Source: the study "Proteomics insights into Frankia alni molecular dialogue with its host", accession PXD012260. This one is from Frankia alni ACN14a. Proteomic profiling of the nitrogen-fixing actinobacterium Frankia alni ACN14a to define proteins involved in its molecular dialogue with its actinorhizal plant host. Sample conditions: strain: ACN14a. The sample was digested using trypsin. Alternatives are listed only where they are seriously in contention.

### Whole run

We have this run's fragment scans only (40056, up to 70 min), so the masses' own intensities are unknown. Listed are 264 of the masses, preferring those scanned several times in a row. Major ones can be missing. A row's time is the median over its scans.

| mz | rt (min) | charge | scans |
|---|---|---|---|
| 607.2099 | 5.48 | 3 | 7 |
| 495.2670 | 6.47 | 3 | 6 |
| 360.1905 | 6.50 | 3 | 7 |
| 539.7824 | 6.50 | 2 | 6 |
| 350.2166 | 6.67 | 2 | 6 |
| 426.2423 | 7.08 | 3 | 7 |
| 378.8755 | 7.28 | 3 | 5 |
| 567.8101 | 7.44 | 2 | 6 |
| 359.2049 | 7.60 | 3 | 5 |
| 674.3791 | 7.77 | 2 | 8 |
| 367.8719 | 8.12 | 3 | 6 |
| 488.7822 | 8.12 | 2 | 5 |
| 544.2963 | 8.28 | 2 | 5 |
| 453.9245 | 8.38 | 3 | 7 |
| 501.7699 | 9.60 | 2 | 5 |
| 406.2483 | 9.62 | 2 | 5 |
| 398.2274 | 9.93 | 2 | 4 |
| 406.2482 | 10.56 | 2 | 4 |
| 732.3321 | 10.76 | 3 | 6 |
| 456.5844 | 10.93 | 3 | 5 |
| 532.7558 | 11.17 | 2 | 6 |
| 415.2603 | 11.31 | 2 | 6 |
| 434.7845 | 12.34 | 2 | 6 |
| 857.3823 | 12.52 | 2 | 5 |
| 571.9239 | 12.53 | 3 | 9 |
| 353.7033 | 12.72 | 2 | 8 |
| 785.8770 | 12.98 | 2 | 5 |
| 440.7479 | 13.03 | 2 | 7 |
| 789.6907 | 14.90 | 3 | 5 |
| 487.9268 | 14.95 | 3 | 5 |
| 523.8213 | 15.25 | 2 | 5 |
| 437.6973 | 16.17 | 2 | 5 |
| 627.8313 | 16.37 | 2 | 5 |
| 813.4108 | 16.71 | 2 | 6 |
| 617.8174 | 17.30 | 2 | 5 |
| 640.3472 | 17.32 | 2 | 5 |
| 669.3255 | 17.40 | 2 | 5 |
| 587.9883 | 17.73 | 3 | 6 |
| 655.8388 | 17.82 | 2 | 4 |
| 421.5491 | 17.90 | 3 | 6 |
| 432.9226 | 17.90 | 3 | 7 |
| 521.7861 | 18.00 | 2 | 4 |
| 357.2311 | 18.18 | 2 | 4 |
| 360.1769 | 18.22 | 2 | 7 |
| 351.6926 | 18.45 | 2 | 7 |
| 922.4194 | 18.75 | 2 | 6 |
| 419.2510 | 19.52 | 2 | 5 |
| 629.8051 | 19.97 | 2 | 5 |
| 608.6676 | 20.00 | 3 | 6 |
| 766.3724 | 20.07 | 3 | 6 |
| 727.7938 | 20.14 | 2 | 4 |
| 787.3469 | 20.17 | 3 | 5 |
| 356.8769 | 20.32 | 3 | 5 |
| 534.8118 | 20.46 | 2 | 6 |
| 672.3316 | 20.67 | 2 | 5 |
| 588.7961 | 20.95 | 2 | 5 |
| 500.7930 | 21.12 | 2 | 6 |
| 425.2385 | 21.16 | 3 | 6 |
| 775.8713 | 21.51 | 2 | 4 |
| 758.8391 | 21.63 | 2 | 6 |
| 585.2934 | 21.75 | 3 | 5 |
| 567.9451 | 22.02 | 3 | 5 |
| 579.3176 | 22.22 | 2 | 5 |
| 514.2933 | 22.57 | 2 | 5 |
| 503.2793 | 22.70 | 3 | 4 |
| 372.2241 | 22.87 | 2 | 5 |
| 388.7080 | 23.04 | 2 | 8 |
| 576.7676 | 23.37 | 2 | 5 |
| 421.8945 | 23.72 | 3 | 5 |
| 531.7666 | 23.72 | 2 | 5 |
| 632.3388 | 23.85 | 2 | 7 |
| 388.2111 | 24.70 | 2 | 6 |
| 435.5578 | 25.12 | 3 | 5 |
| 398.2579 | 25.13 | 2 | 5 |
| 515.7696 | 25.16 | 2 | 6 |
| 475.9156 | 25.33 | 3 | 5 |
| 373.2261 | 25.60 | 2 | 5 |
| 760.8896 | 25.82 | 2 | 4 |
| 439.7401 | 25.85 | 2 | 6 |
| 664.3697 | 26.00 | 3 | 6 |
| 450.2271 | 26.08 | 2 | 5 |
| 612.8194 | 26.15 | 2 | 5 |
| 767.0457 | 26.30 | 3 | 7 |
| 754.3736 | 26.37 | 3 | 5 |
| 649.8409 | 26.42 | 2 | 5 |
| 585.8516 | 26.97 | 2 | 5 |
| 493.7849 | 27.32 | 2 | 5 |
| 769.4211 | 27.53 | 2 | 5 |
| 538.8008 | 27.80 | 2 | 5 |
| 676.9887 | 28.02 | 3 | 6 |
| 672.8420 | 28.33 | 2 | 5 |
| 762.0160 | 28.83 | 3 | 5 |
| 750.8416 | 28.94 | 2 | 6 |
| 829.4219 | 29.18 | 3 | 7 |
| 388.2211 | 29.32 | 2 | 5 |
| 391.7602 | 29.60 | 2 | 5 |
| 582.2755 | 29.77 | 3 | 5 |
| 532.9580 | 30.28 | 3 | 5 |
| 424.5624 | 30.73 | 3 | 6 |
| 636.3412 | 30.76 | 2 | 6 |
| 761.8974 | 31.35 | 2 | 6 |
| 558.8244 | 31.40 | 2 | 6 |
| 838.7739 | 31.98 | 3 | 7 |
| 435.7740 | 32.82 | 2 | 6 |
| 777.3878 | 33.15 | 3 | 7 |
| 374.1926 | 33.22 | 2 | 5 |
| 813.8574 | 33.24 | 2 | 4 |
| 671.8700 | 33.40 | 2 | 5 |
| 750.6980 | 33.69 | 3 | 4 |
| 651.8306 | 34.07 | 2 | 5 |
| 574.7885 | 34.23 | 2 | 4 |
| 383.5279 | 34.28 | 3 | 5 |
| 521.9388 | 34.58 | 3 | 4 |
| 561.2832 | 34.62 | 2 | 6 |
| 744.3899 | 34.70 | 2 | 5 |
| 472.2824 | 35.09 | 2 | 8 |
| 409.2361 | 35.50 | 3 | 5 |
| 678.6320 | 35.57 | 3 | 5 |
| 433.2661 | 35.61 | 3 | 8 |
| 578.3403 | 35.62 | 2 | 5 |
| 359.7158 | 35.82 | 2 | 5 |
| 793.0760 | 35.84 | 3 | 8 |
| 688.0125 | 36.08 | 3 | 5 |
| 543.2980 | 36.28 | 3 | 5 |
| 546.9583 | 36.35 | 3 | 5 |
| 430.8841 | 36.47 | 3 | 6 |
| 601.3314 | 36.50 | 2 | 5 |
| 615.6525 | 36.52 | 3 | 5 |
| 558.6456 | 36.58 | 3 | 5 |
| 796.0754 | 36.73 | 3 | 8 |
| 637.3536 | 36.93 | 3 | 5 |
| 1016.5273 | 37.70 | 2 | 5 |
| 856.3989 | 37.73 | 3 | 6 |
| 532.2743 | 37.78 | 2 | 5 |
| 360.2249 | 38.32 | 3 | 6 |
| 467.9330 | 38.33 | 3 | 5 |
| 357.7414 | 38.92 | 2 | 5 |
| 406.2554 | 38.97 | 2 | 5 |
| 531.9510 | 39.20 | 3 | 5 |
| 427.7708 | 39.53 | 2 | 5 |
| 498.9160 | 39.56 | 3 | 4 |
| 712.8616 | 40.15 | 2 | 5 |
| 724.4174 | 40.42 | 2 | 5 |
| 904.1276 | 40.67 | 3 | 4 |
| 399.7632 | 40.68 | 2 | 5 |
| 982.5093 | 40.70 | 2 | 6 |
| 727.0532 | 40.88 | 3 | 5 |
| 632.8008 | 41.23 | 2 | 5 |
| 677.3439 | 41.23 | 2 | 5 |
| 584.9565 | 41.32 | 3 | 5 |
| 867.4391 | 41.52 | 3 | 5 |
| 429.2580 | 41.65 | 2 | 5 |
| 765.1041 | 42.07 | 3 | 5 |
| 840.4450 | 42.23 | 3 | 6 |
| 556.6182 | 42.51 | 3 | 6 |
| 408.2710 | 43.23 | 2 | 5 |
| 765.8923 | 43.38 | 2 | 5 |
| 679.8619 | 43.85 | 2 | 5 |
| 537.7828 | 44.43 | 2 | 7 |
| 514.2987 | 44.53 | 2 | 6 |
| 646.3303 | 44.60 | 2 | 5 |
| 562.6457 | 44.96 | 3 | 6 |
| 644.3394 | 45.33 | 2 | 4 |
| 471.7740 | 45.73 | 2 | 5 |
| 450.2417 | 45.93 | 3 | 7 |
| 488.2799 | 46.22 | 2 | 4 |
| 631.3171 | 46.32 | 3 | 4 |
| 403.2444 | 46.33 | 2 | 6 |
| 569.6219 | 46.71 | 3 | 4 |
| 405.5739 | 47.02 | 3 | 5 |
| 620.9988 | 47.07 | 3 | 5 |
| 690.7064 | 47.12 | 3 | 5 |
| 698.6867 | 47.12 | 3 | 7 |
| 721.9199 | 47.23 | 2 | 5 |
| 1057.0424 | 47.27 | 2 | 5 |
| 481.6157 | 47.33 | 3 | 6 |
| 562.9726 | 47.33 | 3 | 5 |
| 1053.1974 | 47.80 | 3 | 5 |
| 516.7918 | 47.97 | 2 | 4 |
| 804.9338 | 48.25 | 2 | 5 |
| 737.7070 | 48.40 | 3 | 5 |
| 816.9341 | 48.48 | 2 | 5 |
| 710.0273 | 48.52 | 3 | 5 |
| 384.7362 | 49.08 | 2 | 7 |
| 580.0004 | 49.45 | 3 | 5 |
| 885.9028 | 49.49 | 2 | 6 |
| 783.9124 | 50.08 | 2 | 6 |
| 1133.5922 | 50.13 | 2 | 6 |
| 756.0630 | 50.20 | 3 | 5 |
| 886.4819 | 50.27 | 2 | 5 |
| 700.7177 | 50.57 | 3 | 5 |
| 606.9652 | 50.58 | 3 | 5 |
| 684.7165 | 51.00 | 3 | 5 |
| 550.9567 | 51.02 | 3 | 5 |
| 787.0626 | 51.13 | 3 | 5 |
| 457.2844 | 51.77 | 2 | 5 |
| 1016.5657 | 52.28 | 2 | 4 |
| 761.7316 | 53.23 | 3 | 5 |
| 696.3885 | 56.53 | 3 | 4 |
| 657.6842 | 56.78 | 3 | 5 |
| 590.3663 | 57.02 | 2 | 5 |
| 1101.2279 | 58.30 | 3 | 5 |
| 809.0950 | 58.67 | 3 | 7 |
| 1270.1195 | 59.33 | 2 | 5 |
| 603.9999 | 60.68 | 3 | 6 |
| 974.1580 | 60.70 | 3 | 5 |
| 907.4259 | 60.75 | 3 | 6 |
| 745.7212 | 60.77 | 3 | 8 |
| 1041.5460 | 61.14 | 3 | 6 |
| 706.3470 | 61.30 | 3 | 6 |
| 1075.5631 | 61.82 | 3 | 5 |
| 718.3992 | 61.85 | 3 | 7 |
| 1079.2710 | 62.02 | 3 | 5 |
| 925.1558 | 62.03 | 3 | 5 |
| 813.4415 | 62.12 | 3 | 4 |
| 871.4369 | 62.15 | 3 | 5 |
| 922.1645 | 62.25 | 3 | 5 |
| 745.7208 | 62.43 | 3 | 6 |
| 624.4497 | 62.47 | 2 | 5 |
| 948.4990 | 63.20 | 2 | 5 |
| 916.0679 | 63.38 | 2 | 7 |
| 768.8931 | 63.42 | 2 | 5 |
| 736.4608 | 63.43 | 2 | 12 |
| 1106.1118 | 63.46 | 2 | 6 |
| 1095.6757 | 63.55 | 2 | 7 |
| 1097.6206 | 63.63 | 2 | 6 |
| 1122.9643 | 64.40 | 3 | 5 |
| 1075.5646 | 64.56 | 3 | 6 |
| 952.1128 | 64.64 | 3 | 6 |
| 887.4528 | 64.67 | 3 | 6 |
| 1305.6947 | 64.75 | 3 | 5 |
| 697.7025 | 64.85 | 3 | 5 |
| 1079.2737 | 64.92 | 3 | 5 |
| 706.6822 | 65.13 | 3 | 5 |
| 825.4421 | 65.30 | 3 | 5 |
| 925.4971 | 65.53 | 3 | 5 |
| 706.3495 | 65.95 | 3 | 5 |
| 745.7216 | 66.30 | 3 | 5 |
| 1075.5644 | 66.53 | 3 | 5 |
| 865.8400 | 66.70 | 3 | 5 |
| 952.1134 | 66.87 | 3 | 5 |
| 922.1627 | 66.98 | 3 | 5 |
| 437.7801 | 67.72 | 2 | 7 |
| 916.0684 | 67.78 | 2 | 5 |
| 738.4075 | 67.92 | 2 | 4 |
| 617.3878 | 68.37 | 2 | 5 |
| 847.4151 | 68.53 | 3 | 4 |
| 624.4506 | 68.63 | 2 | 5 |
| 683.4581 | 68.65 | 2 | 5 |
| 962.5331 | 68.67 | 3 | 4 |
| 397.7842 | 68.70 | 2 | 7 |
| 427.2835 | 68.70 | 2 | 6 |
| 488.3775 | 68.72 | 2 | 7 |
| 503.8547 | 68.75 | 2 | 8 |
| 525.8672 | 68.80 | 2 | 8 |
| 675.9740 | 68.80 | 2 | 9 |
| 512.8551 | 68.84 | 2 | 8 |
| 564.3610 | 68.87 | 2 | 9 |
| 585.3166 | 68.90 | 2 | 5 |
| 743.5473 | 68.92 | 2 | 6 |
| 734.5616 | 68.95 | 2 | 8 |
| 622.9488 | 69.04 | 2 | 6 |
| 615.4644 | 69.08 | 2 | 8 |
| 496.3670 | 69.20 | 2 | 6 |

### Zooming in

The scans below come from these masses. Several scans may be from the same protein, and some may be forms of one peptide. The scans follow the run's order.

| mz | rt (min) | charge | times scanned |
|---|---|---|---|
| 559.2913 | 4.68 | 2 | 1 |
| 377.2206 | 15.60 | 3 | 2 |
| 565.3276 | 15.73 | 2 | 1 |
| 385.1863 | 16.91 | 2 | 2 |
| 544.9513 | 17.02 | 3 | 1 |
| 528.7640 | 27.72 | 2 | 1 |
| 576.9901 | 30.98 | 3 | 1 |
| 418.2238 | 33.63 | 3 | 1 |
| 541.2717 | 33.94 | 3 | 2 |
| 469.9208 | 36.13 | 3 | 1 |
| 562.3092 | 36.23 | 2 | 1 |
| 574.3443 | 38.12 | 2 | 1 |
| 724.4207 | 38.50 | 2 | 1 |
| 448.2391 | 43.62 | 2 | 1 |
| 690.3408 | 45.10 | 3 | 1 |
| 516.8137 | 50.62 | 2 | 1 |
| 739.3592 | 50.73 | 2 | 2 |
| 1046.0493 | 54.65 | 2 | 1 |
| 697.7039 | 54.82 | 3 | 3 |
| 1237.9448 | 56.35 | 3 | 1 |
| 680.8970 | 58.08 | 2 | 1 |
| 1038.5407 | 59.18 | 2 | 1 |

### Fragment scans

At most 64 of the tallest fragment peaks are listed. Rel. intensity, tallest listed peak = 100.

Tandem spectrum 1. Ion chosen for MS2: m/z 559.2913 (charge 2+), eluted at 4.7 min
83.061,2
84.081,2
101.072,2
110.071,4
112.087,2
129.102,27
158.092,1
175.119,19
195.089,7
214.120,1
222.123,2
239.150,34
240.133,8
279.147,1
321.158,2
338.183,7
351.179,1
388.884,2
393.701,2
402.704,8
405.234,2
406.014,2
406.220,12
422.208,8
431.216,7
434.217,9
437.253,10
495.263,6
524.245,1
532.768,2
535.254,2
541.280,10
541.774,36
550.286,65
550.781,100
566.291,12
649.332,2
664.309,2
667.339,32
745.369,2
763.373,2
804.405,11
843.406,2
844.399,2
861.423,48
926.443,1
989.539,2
Peak assignments: y1 175.119, y2 338.183, y3 437.253, y4 566.291, y5 667.339, y6 804.405, y6++ 402.704, y7 861.423, y7++ 431.216, y8++ 495.263, y1-NH3 158.092, y2-NH3 321.158, y5-H2O 649.332, y6-H2O++ 393.701, y7-H2O 843.406, y7-NH3 844.399, y7-H2O++ 422.208, b2-H2O 239.150, b2-NH3 240.133, b4-NH3 434.217, b6-NH3 664.309, b7-NH3 763.373, b8-NH3 926.443, a1 101.072, precursor-H2O++ 550.286, precursor-NH3++ 550.781, internal-GH 195.089, immonium K-NH3 84.081, immonium H 110.071, immonium R-NH3 112.087
Top hit: QKGHTEVYR - 99%

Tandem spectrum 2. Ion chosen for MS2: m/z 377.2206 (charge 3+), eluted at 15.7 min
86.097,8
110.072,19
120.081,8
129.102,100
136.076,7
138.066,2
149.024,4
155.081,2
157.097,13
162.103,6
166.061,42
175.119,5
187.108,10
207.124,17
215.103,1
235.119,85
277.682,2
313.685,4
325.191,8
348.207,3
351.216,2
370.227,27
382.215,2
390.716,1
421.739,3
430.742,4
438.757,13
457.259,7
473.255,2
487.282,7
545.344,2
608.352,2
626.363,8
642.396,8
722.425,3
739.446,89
Peak assignments: y4 545.344, y5 642.396, y6 739.446, y6++ 370.227, y7++ 438.757, y8++ 487.282, y8+++ 325.191, b2 157.097, y6-NH3 722.425, a2 129.102, internal-PH-CO 207.124, internal-PH 235.119, internal-PPR 351.216, internal-PPRKE 608.352, immonium L/I 86.097, immonium H 110.072
Top hit: GVPHPPRKEL - 99%

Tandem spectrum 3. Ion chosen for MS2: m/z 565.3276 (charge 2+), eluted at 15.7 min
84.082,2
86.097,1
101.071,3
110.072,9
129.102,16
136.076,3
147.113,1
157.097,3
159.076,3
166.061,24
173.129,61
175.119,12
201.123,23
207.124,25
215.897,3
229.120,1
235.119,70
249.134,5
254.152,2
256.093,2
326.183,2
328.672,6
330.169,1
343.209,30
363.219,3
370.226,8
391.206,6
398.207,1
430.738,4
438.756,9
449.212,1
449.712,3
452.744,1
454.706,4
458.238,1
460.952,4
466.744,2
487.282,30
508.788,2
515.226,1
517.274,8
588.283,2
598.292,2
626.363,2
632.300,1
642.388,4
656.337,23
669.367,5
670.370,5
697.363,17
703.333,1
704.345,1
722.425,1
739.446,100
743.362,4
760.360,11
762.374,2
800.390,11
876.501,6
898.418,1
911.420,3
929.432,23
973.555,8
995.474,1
The same neutral mass as scan 2, in a different charge state and at about the same time. The peaks in common include that scan's b2, y5, y6, y6++, y7++ and y8++.
Peak assignments: y5 642.388, y6 739.446, y6++ 370.226, y7 876.501, y7++ 438.756, y8 973.555, y8++ 487.282, b2 157.097, b3 254.152, b4 391.206, y6-NH3 722.425, a2 129.102, immonium K-NH3 84.082, immonium L/I 86.097, immonium H 110.072
Top hit: GVPHPPRKEL - 90%
Probable co-eluting peptide: TVEGSPTDPAR (2+), giving y1 175.119, b2 201.123, y3 343.209, y4 458.238, y6 656.337, y7 743.362, y8 800.390, y9 929.432

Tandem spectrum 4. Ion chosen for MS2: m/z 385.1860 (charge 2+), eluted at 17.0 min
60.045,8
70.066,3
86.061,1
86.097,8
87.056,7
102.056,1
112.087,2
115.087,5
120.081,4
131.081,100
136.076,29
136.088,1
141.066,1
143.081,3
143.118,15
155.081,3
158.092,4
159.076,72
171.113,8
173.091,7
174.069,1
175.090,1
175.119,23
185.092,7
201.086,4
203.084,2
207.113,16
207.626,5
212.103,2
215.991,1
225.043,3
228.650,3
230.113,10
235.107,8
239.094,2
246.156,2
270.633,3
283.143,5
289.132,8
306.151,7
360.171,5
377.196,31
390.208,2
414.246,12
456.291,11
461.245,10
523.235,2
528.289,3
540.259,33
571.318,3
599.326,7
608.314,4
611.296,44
Peak assignments: y1 175.119, y3 377.196, y4 540.259, y4++ 270.633, y5 611.296, y5++ 306.151, b2 159.076, b3 230.113, y1-NH3 158.092, y2-NH3 289.132, y3-NH3 360.171, y4-NH3 523.235, b2-H2O 141.066, b3-H2O 212.103, a1 60.045, a2 131.081, internal-AA-CO 115.087, internal-AA 143.081, internal-AM-CO 175.090, internal-AM 203.084, internal-AY-CO 207.113, internal-AY 235.107, immonium R-NH3 112.087, immonium Y 136.076
Top hit: SAAYAMR - 98%

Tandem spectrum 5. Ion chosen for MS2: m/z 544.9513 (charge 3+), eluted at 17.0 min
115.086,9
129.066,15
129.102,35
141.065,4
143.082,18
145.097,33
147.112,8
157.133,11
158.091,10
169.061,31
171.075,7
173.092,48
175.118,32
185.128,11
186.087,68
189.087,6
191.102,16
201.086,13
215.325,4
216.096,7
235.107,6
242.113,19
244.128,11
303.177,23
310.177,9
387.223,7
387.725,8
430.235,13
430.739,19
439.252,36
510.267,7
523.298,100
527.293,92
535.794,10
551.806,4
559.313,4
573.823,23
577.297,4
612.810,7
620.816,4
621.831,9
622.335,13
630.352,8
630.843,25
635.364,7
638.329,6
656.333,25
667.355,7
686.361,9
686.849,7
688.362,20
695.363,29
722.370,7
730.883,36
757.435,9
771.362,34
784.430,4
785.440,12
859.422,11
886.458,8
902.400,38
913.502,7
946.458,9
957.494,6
Peak assignments: y1 175.118, y4 430.235, y8++ 439.252, y10++ 523.298, y11++ 573.823, y12++ 630.843, y13++ 695.363, y14++ 730.883, b2 173.092, b3 244.128, y1-NH3 158.091, y8-NH3++ 430.739, y12-H2O++ 621.831, y12-NH3++ 622.335, y13-H2O++ 686.361, y13-NH3++ 686.849, y14-NH3++ 722.370, a2 145.097, internal-AA-CO 115.086, internal-AA 143.082, internal-AE 201.086, internal-NT 216.096
Top hit: TAAENTPAPPPRPTGR - 98%

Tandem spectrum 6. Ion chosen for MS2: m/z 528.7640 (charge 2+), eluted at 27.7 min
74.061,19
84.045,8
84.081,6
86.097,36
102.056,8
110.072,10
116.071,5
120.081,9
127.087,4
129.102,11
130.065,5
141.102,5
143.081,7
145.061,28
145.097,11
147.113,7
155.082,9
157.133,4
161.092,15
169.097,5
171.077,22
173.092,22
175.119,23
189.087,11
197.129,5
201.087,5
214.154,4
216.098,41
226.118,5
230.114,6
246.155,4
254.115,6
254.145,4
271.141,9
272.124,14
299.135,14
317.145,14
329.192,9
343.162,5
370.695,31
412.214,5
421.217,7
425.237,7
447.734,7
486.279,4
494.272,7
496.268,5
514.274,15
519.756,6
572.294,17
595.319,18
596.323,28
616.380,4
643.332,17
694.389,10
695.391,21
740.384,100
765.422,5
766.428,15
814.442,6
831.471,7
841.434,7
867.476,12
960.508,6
Peak assignments: y1 175.119, y3 329.192, y5 572.294, y6 643.332, y7 740.384, y7++ 370.695, y8 841.434, y8++ 421.217, b2 145.061, b3 216.098, b4 317.145, y8-H2O++ 412.214, y9-H2O++ 447.734, b4-H2O 299.135, precursor-H2O++ 519.756, internal-GP-CO 127.087, internal-PA-CO 141.102, internal-AT-CO 145.097, internal-GP 155.082, internal-PA 169.097, internal-AT 173.092, internal-PAG 226.118, internal-GAT 230.114, immonium T 74.061
Top hit: SGATPAGWGPR - 99%
Probable co-eluting peptide: TSTAVTFTAR (2+), giving b2 189.087, y2 246.155, y4 494.272, y5 595.319, y6 694.389, y7 765.422

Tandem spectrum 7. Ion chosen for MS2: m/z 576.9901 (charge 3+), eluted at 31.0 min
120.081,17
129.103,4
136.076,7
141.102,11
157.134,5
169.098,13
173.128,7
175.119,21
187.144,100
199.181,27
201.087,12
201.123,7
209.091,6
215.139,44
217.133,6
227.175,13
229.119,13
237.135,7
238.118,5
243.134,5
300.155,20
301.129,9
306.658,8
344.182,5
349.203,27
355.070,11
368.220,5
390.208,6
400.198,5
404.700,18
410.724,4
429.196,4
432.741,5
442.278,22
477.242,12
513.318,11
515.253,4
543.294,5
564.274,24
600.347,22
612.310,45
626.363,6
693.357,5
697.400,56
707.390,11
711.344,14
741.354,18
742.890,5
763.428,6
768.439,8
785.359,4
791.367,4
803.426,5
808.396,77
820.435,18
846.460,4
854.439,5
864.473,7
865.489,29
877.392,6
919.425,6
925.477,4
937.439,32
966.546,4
Peak assignments: y1 175.119, y4 442.278, y5 513.318, y6 600.347, y7 697.400, y7++ 349.203, y8 768.439, y9 865.489, y10 966.546, b2 227.175, b5 626.363, b6 763.428, b7 864.473, b7++ 432.741, y11-H2O++ 543.294, y13-H2O++ 693.357, y14-H2O++ 742.890, b7-H2O 846.460, a2 199.181, internal-VHY 400.198, immonium Y 136.076
Top hit: LIVHYHTPAPSAPLGR - 99%

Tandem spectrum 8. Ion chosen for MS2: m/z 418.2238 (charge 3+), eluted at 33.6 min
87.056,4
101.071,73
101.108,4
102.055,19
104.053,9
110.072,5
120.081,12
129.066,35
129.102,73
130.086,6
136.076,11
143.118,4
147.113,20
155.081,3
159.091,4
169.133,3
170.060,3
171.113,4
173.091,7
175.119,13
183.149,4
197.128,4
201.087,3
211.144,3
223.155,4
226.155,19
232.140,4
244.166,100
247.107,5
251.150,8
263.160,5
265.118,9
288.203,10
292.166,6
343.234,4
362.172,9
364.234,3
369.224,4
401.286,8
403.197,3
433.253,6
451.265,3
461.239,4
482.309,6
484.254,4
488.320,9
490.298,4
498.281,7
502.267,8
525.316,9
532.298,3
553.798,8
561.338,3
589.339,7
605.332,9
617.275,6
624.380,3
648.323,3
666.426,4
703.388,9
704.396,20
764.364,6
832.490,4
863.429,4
Peak assignments: y1 147.113, y2 244.166, y3 343.234, y4 490.298, y5 605.332, y6 704.396, y7 832.490, y8++ 498.281, b2 129.066, b6 648.323, y1-H2O 129.102, y1-NH3 130.086, y2-H2O 226.155, y9-H2O++ 553.798, a2 101.071, internal-VP-CO 169.133, internal-AE-CO 173.091, internal-VP 197.128, internal-AE 201.087, internal-YK 292.166, internal-VDF 362.172, internal-VDFV 461.239, immonium K 101.108, immonium E 102.055, immonium F 120.081, immonium Y 136.076
Top hit: GAEYKVDFVPK - 99%

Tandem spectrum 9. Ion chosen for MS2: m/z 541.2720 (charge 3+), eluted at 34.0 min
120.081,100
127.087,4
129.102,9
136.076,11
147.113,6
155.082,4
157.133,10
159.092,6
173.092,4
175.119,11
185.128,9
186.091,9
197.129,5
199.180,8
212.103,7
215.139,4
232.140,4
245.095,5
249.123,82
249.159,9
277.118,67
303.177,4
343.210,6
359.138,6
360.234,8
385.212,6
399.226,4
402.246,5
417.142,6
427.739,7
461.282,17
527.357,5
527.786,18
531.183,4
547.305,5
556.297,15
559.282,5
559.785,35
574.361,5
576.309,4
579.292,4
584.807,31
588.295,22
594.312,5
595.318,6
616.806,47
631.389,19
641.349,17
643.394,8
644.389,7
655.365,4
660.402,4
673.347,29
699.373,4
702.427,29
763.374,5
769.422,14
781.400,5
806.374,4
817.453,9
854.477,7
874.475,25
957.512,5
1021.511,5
Peak assignments: y1 147.113, y3 360.234, y4 461.282, y6 631.389, y7 702.427, y8 817.453, y9 874.475, y10 1021.511, y11++ 559.785, y12++ 588.295, y13++ 616.806, y14++ 673.347, b2 277.118, y1-H2O 129.102, y3-NH3 343.210, y10-CH4SO 957.512, y11-CH4SO++ 527.786, y12-CH4SO++ 556.297, y12-H2O++ 579.292, y13-CH4SO++ 584.807, y14-CH4SO++ 641.349, a2 249.123, internal-GP-CO 127.087, internal-GP 155.082, internal-LT-H2O 197.129, internal-GGP 212.103, internal-LT 215.139, internal-PM[+15.9949] 245.095, internal-GGPM[+15.9949] 359.138, internal-PM[+15.9949]GD 417.142, immonium F 120.081
Top hit: FEIGGPM[+15.9949]GDAGLTGRK - 99%

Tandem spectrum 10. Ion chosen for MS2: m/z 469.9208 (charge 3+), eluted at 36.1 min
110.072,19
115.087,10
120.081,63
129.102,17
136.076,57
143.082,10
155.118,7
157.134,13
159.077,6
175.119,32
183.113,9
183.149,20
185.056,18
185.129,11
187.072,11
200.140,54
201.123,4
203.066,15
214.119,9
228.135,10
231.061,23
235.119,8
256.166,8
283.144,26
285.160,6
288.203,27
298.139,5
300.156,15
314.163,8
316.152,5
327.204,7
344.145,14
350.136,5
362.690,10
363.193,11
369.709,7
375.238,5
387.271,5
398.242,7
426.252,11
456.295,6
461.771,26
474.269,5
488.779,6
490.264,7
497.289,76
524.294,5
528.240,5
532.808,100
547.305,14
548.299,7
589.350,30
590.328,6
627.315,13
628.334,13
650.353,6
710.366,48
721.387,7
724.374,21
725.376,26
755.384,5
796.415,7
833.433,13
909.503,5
Peak assignments: y1 175.119, y7++ 369.709, y8++ 426.252, y9++ 461.771, y10++ 497.289, y11++ 532.808, y12++ 589.350, b2 231.061, b3 344.145, y6-NH3 650.353, y7-NH3 721.387, y10-NH3++ 488.779, y11-NH3++ 524.294, a2 203.066, a3 316.152, internal-AAA 214.119, internal-LAA 256.166, internal-DLA 300.156, internal-LAAA 327.204, immonium H 110.072
Top hit: DDLAAALAAAGHRR - 99%

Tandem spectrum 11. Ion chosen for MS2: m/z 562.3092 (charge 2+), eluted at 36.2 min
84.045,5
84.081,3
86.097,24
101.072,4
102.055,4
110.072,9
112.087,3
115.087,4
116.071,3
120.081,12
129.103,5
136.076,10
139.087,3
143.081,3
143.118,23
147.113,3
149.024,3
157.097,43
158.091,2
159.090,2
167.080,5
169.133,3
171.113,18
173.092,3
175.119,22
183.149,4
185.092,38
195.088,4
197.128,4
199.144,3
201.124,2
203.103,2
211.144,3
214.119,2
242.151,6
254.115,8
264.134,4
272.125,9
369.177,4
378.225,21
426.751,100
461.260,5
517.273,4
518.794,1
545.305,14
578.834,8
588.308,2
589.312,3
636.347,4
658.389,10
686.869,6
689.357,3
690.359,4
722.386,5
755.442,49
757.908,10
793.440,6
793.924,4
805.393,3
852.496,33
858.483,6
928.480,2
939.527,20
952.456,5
Peak assignments: y1 175.119, y5 545.305, y6 658.389, y7 755.442, y7++ 378.225, y8 852.496, y8++ 426.751, y9 939.527, y10++ 518.794, b2 185.092, b3 272.125, b4 369.177, y1-NH3 158.091, y9-H2O++ 461.260, b2-H2O 167.080, b3-H2O 254.115, a2 157.097, internal-LG-CO 143.118, internal-LG 171.113, internal-PL-CO 183.149, internal-PL 211.144, internal-GLA 242.151, immonium E-H2O 84.045, immonium L/I 86.097, immonium E 102.055, immonium R-NH3 112.087
Top hit: SPSPPLGLAER - 99%

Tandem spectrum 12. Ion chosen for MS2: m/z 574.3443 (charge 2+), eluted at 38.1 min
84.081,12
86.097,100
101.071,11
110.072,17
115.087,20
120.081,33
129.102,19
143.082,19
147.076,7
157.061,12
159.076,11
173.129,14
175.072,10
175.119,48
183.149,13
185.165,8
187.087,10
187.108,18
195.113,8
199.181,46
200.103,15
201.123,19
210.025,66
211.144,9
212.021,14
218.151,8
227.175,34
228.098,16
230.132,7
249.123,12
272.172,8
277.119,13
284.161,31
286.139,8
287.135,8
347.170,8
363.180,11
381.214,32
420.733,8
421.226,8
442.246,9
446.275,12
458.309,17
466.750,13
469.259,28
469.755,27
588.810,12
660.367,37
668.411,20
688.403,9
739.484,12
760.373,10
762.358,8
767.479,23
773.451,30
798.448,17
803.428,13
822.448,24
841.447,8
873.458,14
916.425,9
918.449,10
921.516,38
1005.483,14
Peak assignments: y2 187.108, y3 284.161, y4 381.214, y8 822.448, y9 921.516, b2 227.175, b6 668.411, b7 767.479, a2 199.181, a7 739.484, internal-VAD 286.139, immonium L/I 86.097
Top hit: ILVADRVPPPA - 99%

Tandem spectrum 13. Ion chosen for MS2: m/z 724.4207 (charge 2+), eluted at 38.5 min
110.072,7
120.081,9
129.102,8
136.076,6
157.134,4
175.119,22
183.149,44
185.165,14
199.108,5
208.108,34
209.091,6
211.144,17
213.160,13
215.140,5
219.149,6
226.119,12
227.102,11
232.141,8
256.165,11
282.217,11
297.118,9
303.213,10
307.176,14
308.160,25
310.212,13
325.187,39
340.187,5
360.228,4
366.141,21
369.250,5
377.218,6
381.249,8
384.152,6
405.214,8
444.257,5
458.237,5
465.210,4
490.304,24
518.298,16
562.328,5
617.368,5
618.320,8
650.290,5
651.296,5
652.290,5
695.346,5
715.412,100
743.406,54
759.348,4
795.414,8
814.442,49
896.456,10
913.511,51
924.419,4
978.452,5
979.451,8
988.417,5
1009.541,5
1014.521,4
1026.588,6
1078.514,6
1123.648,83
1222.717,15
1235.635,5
Peak assignments: y1 175.119, y4 444.257, y7 743.406, y8 814.442, y9 913.511, y10 1026.588, y11 1123.648, y11++ 562.328, y12 1222.717, b2 226.119, b3 325.187, b2-H2O 208.108, b2-NH3 209.091, b3-H2O 307.176, b3-NH3 308.160, b4-NH3 405.214, b5-NH3 518.298, b6-NH3 617.368, precursor-H2O++ 715.412, internal-PI-CO 183.149, internal-IV-CO 185.165, internal-PT 199.108, internal-PI 211.144, internal-IV 213.160, internal-VPI 310.212, internal-PIVA 381.249
Top hit: QPVPIVAPTTPTAR - 99%

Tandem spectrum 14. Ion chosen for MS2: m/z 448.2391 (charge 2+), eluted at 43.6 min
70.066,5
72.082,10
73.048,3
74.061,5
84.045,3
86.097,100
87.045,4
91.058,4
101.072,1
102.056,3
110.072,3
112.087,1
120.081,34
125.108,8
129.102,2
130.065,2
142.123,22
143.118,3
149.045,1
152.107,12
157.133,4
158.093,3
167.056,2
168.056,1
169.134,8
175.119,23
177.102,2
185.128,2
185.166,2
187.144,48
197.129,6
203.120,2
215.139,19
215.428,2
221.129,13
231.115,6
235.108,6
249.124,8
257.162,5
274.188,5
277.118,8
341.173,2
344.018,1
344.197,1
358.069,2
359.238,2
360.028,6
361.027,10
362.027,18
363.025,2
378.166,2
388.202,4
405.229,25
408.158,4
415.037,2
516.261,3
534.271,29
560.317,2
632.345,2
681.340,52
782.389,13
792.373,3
Peak assignments: y1 175.119, y2 274.188, y3 405.229, y4 534.271, y5 681.340, y5++ 341.173, y6 782.389, b2 215.139, y1-NH3 158.093, y2-NH3 257.162, y3-NH3 388.202, y4-H2O 516.261, b2-H2O 197.129, b3-H2O 344.197, a2 187.144, internal-MV-CO 203.120, internal-TF-CO 221.129, internal-MV 231.115, internal-TF 249.124, internal-FE 277.118, internal-TFE 378.166, internal-FEM 408.158, immonium V 72.082, immonium T 74.061, immonium E-H2O 84.045, immonium L/I 86.097, immonium E 102.056, immonium R-NH3 112.087, immonium F 120.081
Top hit: LTFEMVR - 99%

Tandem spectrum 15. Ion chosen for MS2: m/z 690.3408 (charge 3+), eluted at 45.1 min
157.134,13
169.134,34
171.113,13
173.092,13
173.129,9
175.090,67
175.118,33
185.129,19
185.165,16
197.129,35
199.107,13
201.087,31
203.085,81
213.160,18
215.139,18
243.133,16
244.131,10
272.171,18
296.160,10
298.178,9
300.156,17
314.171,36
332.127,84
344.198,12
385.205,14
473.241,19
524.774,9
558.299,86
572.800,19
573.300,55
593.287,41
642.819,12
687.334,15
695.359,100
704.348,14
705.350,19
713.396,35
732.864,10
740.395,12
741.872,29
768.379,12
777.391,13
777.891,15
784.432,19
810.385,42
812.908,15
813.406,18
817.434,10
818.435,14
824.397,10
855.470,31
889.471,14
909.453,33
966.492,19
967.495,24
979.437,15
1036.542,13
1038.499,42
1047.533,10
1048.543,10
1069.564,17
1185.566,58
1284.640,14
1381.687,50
Peak assignments: y1 175.118, y5 558.299, y6 695.359, y7 810.385, y8 909.453, y9 1038.499, y10 1185.566, y10++ 593.287, y11 1284.640, y11++ 642.819, y12 1381.687, y13++ 741.872, y14++ 777.391, y15++ 812.908, b2 203.085, b3 332.127, y13-H2O++ 732.864, y14-H2O++ 768.379, a2 175.090, internal-LA-CO 157.134, internal-PV-CO 169.134, internal-TP-CO 171.113, internal-AT 173.092, internal-LA 185.129, internal-PV 197.129, internal-TP 199.107, internal-AE 201.087, internal-EL-CO 215.139, internal-EL 243.133, internal-AAT 244.131, internal-AEL-H2O 296.160, internal-TPV 298.178, internal-AEL 314.171, internal-PVF 344.198, internal-PVFE 473.241, internal-PVFEVD 687.334, y14++ iso1 777.891, y15++ iso1 813.406
Top hit: MAELAATPVFEVDHPASQR - 99%

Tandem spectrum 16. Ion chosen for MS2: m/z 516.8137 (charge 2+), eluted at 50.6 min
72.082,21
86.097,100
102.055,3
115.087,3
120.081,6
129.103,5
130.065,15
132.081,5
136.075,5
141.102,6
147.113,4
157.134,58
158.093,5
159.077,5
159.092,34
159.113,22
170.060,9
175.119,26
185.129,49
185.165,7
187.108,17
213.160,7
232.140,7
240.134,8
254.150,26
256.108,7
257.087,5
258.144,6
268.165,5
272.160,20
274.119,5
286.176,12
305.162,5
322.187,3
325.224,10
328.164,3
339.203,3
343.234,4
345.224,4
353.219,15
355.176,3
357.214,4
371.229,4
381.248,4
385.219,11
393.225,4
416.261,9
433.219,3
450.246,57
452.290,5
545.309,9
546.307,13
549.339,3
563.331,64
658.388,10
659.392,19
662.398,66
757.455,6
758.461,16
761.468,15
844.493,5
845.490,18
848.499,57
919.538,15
Peak assignments: y1 175.119, y2 322.187, y3 393.225, y4 450.246, y5 563.331, y6 662.398, y7 761.468, y8 848.499, y9 919.538, b2 185.129, b3 272.160, b4 371.229, y1-NH3 158.093, y2-NH3 305.162, y4-NH3 433.219, y5-NH3 546.307, b3-H2O 254.150, b4-H2O 353.219, b5-H2O 452.290, a2 157.134, a4 343.234, internal-AS 159.077, internal-SV-CO 159.113, internal-VL-CO 185.165, internal-SV 187.108, internal-VL 213.160, internal-ASV-H2O 240.134, internal-ASV 258.144, internal-SVV-H2O 268.165, internal-SVV 286.176, internal-ASVV 357.214, immonium V 72.082, immonium L/I 86.097, immonium F 120.081
Top hit: LASVVLGAFR - 99%
Probable co-eluting peptide: WSVLEAGLR (2+), giving b2 274.119, y3 345.224, y4 416.261, y6 658.388, y7 757.455, y8 844.493

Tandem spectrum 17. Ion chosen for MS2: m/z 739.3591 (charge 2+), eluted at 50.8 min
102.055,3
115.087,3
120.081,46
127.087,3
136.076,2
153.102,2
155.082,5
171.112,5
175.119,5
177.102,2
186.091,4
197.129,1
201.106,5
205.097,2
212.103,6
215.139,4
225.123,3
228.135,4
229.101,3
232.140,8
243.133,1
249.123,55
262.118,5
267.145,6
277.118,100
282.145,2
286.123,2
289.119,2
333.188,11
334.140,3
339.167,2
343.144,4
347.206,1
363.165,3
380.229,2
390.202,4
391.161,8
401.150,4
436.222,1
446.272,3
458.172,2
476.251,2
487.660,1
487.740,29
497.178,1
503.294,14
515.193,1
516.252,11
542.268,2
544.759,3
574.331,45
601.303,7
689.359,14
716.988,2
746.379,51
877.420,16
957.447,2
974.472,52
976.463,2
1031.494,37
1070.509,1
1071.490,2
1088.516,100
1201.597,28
Relative to scan 9, the neutral mass is about 144.09 Da lighter. Recurring here: that scan's b2. Shifted by that mass, divided by the ion's charge: scan 9's y10 to 877.420 (y9 here), y11++ to 487.740 (y10++ here), y12++ to 516.252 (y11++ here), y13++ to 544.759 (y12++ here).
Peak assignments: y1 175.119, y2 232.140, y3 333.188, y4 446.272, y5 503.294, y6 574.331, y7 689.359, y8 746.379, y9 877.420, y10 974.472, y10++ 487.740, y11 1031.494, y11++ 516.252, y12 1088.516, y12++ 544.759, y13 1201.597, b2 277.118, b3 390.202, b6 601.303, y10-NH3 957.447, y12-H2O 1070.509, y12-NH3 1071.490, a2 249.123, internal-GP-CO 127.087, internal-GP 155.082, internal-IG 171.112, internal-LT-H2O 197.129, internal-PM-CO 201.106, internal-GGP 212.103, internal-LT 215.139, internal-EI-H2O 225.123, internal-IGG 228.135, internal-PM 229.101, internal-EI 243.133, internal-GPM 286.123, internal-GGPM 343.144, internal-PMGD 401.150, immonium E 102.055, immonium F 120.081
Top hit: FEIGGPMGDAGLTGR - 99%

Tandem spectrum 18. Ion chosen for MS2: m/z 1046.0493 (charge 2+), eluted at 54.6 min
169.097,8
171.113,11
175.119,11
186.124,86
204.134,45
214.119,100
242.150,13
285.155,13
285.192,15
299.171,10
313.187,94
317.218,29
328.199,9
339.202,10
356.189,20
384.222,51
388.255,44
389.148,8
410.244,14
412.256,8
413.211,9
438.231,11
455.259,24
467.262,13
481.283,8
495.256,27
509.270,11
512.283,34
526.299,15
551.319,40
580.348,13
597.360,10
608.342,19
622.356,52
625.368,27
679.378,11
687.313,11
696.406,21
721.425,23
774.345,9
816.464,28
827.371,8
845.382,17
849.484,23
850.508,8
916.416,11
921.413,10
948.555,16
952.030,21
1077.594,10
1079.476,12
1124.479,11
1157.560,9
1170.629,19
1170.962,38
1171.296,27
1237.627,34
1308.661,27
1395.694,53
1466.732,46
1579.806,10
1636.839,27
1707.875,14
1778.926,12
Peak assignments: y2 204.134, y3 317.218, y4 388.255, y5 551.319, y6 622.356, y7 721.425, y8 849.484, y9 948.555, y10 1077.594, y11 1237.627, y12 1308.661, y13 1395.694, y14 1466.732, y15 1579.806, y16 1636.839, y17 1707.875, y18 1778.926, b2 214.119, b3 313.187, b4 384.222, b5 455.259, b6 512.283, b7 625.368, b8 696.406, b5-NH3 438.231, b6-NH3 495.256, b7-NH3 608.342, b8-NH3 679.378, a2 186.124, a3 285.192, internal-VA 171.113, internal-VAA 242.150, internal-QVA 299.171, internal-C[+57.0215]EV 389.148
Top hit: NVVAAGLASAC[+57.0215]EVQVAYAIGK - 99%

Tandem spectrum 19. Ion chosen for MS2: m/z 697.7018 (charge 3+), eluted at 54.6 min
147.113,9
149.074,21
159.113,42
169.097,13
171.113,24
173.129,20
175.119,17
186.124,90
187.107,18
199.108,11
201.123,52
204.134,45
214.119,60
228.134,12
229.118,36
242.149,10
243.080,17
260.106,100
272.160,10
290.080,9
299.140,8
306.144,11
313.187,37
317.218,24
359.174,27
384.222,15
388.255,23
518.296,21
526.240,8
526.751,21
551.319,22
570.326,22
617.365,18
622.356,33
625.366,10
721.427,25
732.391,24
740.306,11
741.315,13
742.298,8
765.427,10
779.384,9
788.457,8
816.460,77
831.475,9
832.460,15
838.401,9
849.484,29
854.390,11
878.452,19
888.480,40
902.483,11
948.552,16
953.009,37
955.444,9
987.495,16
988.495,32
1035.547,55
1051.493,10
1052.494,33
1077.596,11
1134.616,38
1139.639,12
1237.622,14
The same neutral mass as scan 18, at another charge and at about the same time. Recurring here: scan 18's y4, y5, y6, y7, y8, y9, y10 and y11.
Peak assignments: y1 147.113, y2 204.134, y3 317.218, y3++ 159.113, y4 388.255, y5 551.319, y6 622.356, y7 721.427, y8 849.484, y9 948.552, y10 1077.596, y11 1237.622, b2 214.119, b3 313.187, b4 384.222, b7 625.366, y2-NH3 187.107, y8-NH3 832.460, b9-H2O 765.427, a2 186.124, internal-VAA 242.149, internal-LAS 272.160, internal-AYA 306.144
Top hit: NVVAAGLASAC[+57.0215]EVQVAYAIGK - 99%
Probable co-eluting peptide: MQVFGVDVGGSGIK (2+), giving b2 260.106, b3 359.174, y6 518.296, y7 617.365, y8 732.391, y10 888.480, y11 1035.547, y12 1134.616

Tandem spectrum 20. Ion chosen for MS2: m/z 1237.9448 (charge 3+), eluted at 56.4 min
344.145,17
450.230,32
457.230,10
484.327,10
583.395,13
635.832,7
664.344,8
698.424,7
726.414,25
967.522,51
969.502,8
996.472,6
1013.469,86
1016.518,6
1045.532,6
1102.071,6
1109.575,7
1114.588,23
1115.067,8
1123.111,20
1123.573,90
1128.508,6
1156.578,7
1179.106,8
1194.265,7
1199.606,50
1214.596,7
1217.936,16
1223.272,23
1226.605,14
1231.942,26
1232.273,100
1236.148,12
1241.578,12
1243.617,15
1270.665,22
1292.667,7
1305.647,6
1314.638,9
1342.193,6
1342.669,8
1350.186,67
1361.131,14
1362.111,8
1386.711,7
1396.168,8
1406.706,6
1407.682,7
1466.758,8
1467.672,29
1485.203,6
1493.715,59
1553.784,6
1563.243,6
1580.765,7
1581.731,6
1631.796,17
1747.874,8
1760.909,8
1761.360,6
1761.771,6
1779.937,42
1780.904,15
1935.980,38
Peak assignments: y4 450.230, y8 1013.469, y9 1128.508, y10 1241.578, y12 1467.672, y26++ 1493.715, y29+++ 1123.573, y31+++ 1199.606, b3 344.145, b4 457.230, b6 726.414, b18++ 1016.518, b23++ 1292.667, b24++ 1350.186, b28++ 1631.796, y26-NH3++ 1485.203, y27-NH3++ 1563.243, a6 698.424, precursor-H2O+++ 1231.942, precursor-NH3+++ 1232.273
Top hit: DLDLLRPVYAQTAAYGHFGRPELDFTWESTSR - 90%

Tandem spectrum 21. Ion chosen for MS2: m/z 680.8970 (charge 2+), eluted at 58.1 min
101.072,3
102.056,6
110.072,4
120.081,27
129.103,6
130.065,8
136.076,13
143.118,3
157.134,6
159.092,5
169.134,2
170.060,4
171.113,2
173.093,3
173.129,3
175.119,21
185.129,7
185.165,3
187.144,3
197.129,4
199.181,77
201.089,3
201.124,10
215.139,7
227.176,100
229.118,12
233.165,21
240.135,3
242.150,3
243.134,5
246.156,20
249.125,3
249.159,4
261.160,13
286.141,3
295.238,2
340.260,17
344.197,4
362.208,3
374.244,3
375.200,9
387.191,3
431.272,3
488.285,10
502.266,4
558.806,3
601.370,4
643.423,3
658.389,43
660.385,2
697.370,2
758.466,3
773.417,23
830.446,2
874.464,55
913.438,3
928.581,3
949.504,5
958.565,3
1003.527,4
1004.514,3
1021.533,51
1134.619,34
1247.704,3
Peak assignments: y1 175.119, y2 246.156, y3 375.200, y4 488.285, y5 601.370, y6 658.389, y7 773.417, y8 874.464, y9 1021.533, y10 1134.619, y11 1247.704, b2 227.176, b3 340.260, y9-H2O 1003.527, y9-NH3 1004.514, y9-H2O++ 502.266, y10-H2O++ 558.806, a2 199.181, internal-GL-CO 143.118, internal-GL 171.113, internal-EA-CO 173.093, internal-EA 201.089, internal-IE-CO 215.139, internal-LF-CO 233.165, internal-IE 243.134, internal-FT 249.125, internal-LF 261.160, internal-DGL 286.141, internal-LFT-H2O 344.197, internal-LFT 362.208, internal-LLF 374.244, internal-TDGL 387.191, immonium E 102.056, immonium F 120.081
Top hit: LLLFTDGLIEAR - 99%

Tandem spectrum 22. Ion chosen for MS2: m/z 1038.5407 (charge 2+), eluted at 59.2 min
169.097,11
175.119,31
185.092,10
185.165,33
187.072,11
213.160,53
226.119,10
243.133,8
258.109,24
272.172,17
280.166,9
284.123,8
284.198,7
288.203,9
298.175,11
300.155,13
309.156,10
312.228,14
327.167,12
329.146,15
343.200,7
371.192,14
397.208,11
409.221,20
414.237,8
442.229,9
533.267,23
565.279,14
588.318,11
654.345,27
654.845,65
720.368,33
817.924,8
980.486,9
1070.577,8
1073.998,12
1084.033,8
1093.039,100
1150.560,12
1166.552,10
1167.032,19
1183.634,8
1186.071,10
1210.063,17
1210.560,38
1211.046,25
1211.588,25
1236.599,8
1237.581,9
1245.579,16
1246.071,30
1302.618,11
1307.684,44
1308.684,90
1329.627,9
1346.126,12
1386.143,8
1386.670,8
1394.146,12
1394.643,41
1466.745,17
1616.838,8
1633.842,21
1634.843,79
Peak assignments: y1 175.119, y3 409.221, y6 720.368, y11 1307.684, y11++ 654.345, y15 1633.842, b3 258.109, b4 371.192, b5 442.229, a4 343.200, a5 414.237, y11++ iso1 654.845, y11 iso1 1308.684, y15 iso1 1634.843
Top hit: AGELAPAGTPPFFVPVDFSR selected as M+1 - 80%

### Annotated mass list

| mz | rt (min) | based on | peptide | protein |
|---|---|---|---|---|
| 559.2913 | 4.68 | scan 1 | QKGHTEVYR | glnB |
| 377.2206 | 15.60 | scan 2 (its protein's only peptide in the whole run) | GVPHPPRKEL | Preprotein translocase subunit YajC (Q0RNU5) (rests on one peptide) |
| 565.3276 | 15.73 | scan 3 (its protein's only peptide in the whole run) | GVPHPPRKEL | Preprotein translocase subunit YajC (Q0RNU5) (rests on one peptide) |
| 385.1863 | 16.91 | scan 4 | SAAYAMR | metK |
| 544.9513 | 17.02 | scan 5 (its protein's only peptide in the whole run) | TAAENTPAPPPRPTGR | Uncharacterized protein (Q0RUG0) (rests on one peptide) |
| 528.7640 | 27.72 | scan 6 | SGATPAGWGPR | S-adenosyl-L-methionine-dependent methyltransferase (Q0RJQ3) |
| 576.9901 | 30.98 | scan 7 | LIVHYHTPAPSAPLGR | S-adenosyl-L-methionine-dependent methyltransferase (Q0RJQ3) |
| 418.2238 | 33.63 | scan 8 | GAEYKVDFVPK | glnB |
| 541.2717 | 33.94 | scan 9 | FEIGGPM[+15.9949]GDAGLTGRK | metK |
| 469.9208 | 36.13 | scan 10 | DDLAAALAAAGHRR | S-adenosyl-L-methionine-dependent methyltransferase (Q0RJQ3) |
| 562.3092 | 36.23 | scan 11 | SPSPPLGLAER | Integral membrane protein (Q0RTR0) |
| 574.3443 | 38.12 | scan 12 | ILVADRVPPPA | S-adenosyl-L-methionine-dependent methyltransferase (Q0RJQ3) |
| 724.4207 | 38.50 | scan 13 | QPVPIVAPTTPTAR | Integral membrane protein (Q0RTR0) |
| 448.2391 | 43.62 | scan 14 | LTFEMVR | S-adenosyl-L-methionine-dependent methyltransferase (Q0RJQ3) |
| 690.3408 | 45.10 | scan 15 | MAELAATPVFEVDHPASQR | S-adenosyl-L-methionine-dependent methyltransferase (Q0RJQ3) |
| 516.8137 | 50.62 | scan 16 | LASVVLGAFR | Integral membrane protein (Q0RTR0) |
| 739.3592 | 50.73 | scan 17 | FEIGGPMGDAGLTGR | metK |
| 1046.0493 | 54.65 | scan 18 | NVVAAGLASAC[+57.0215]EVQVAYAIGK | metK |
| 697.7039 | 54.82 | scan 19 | NVVAAGLASAC[+57.0215]EVQVAYAIGK | metK |
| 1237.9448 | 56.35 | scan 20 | DLDLLRPVYAQTAAYGHFGRPELDFTWESTSR | metK |
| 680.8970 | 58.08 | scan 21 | LLLFTDGLIEAR | Integral membrane protein (Q0RTR0) |
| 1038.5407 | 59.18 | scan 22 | AGELAPAGTPPFFVPVDFSR selected as M+1 (uncertain) | S-adenosyl-L-methionine-dependent methyltransferase (Q0RJQ3), if the peptide is right |

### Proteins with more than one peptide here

- Scans 1 and 8: 2 peptides of Nitrogen regulatory protein P-II (glnB, Q0RS94). These scans cover residues 40-59 of its 113 residues.
- Scans 4, 9, 17, 18, 19 and 20: 5 peptides of S-adenosylmethionine synthase (metK, Q0RF87). These scans cover residues 244-259, 287-293, 298-318 and 357-388 of its 398 residues.
- Scans 6, 7, 10, 12, 14 and 15: 6 peptides of S-adenosyl-L-methionine-dependent methyltransferase (FRAAL3616, Q0RJQ3). These scans cover residues 40-57, 115-133, 159-172, 209-224 and 293-303 of its 303 residues. Scan 22 may belong here too.
- Scans 11, 13, 16 and 21: 4 peptides of Integral membrane protein (FRAAL0362, Q0RTR0). These scans cover residues 192-201, 269-279, 293-304 and 356-369 of its 373 residues.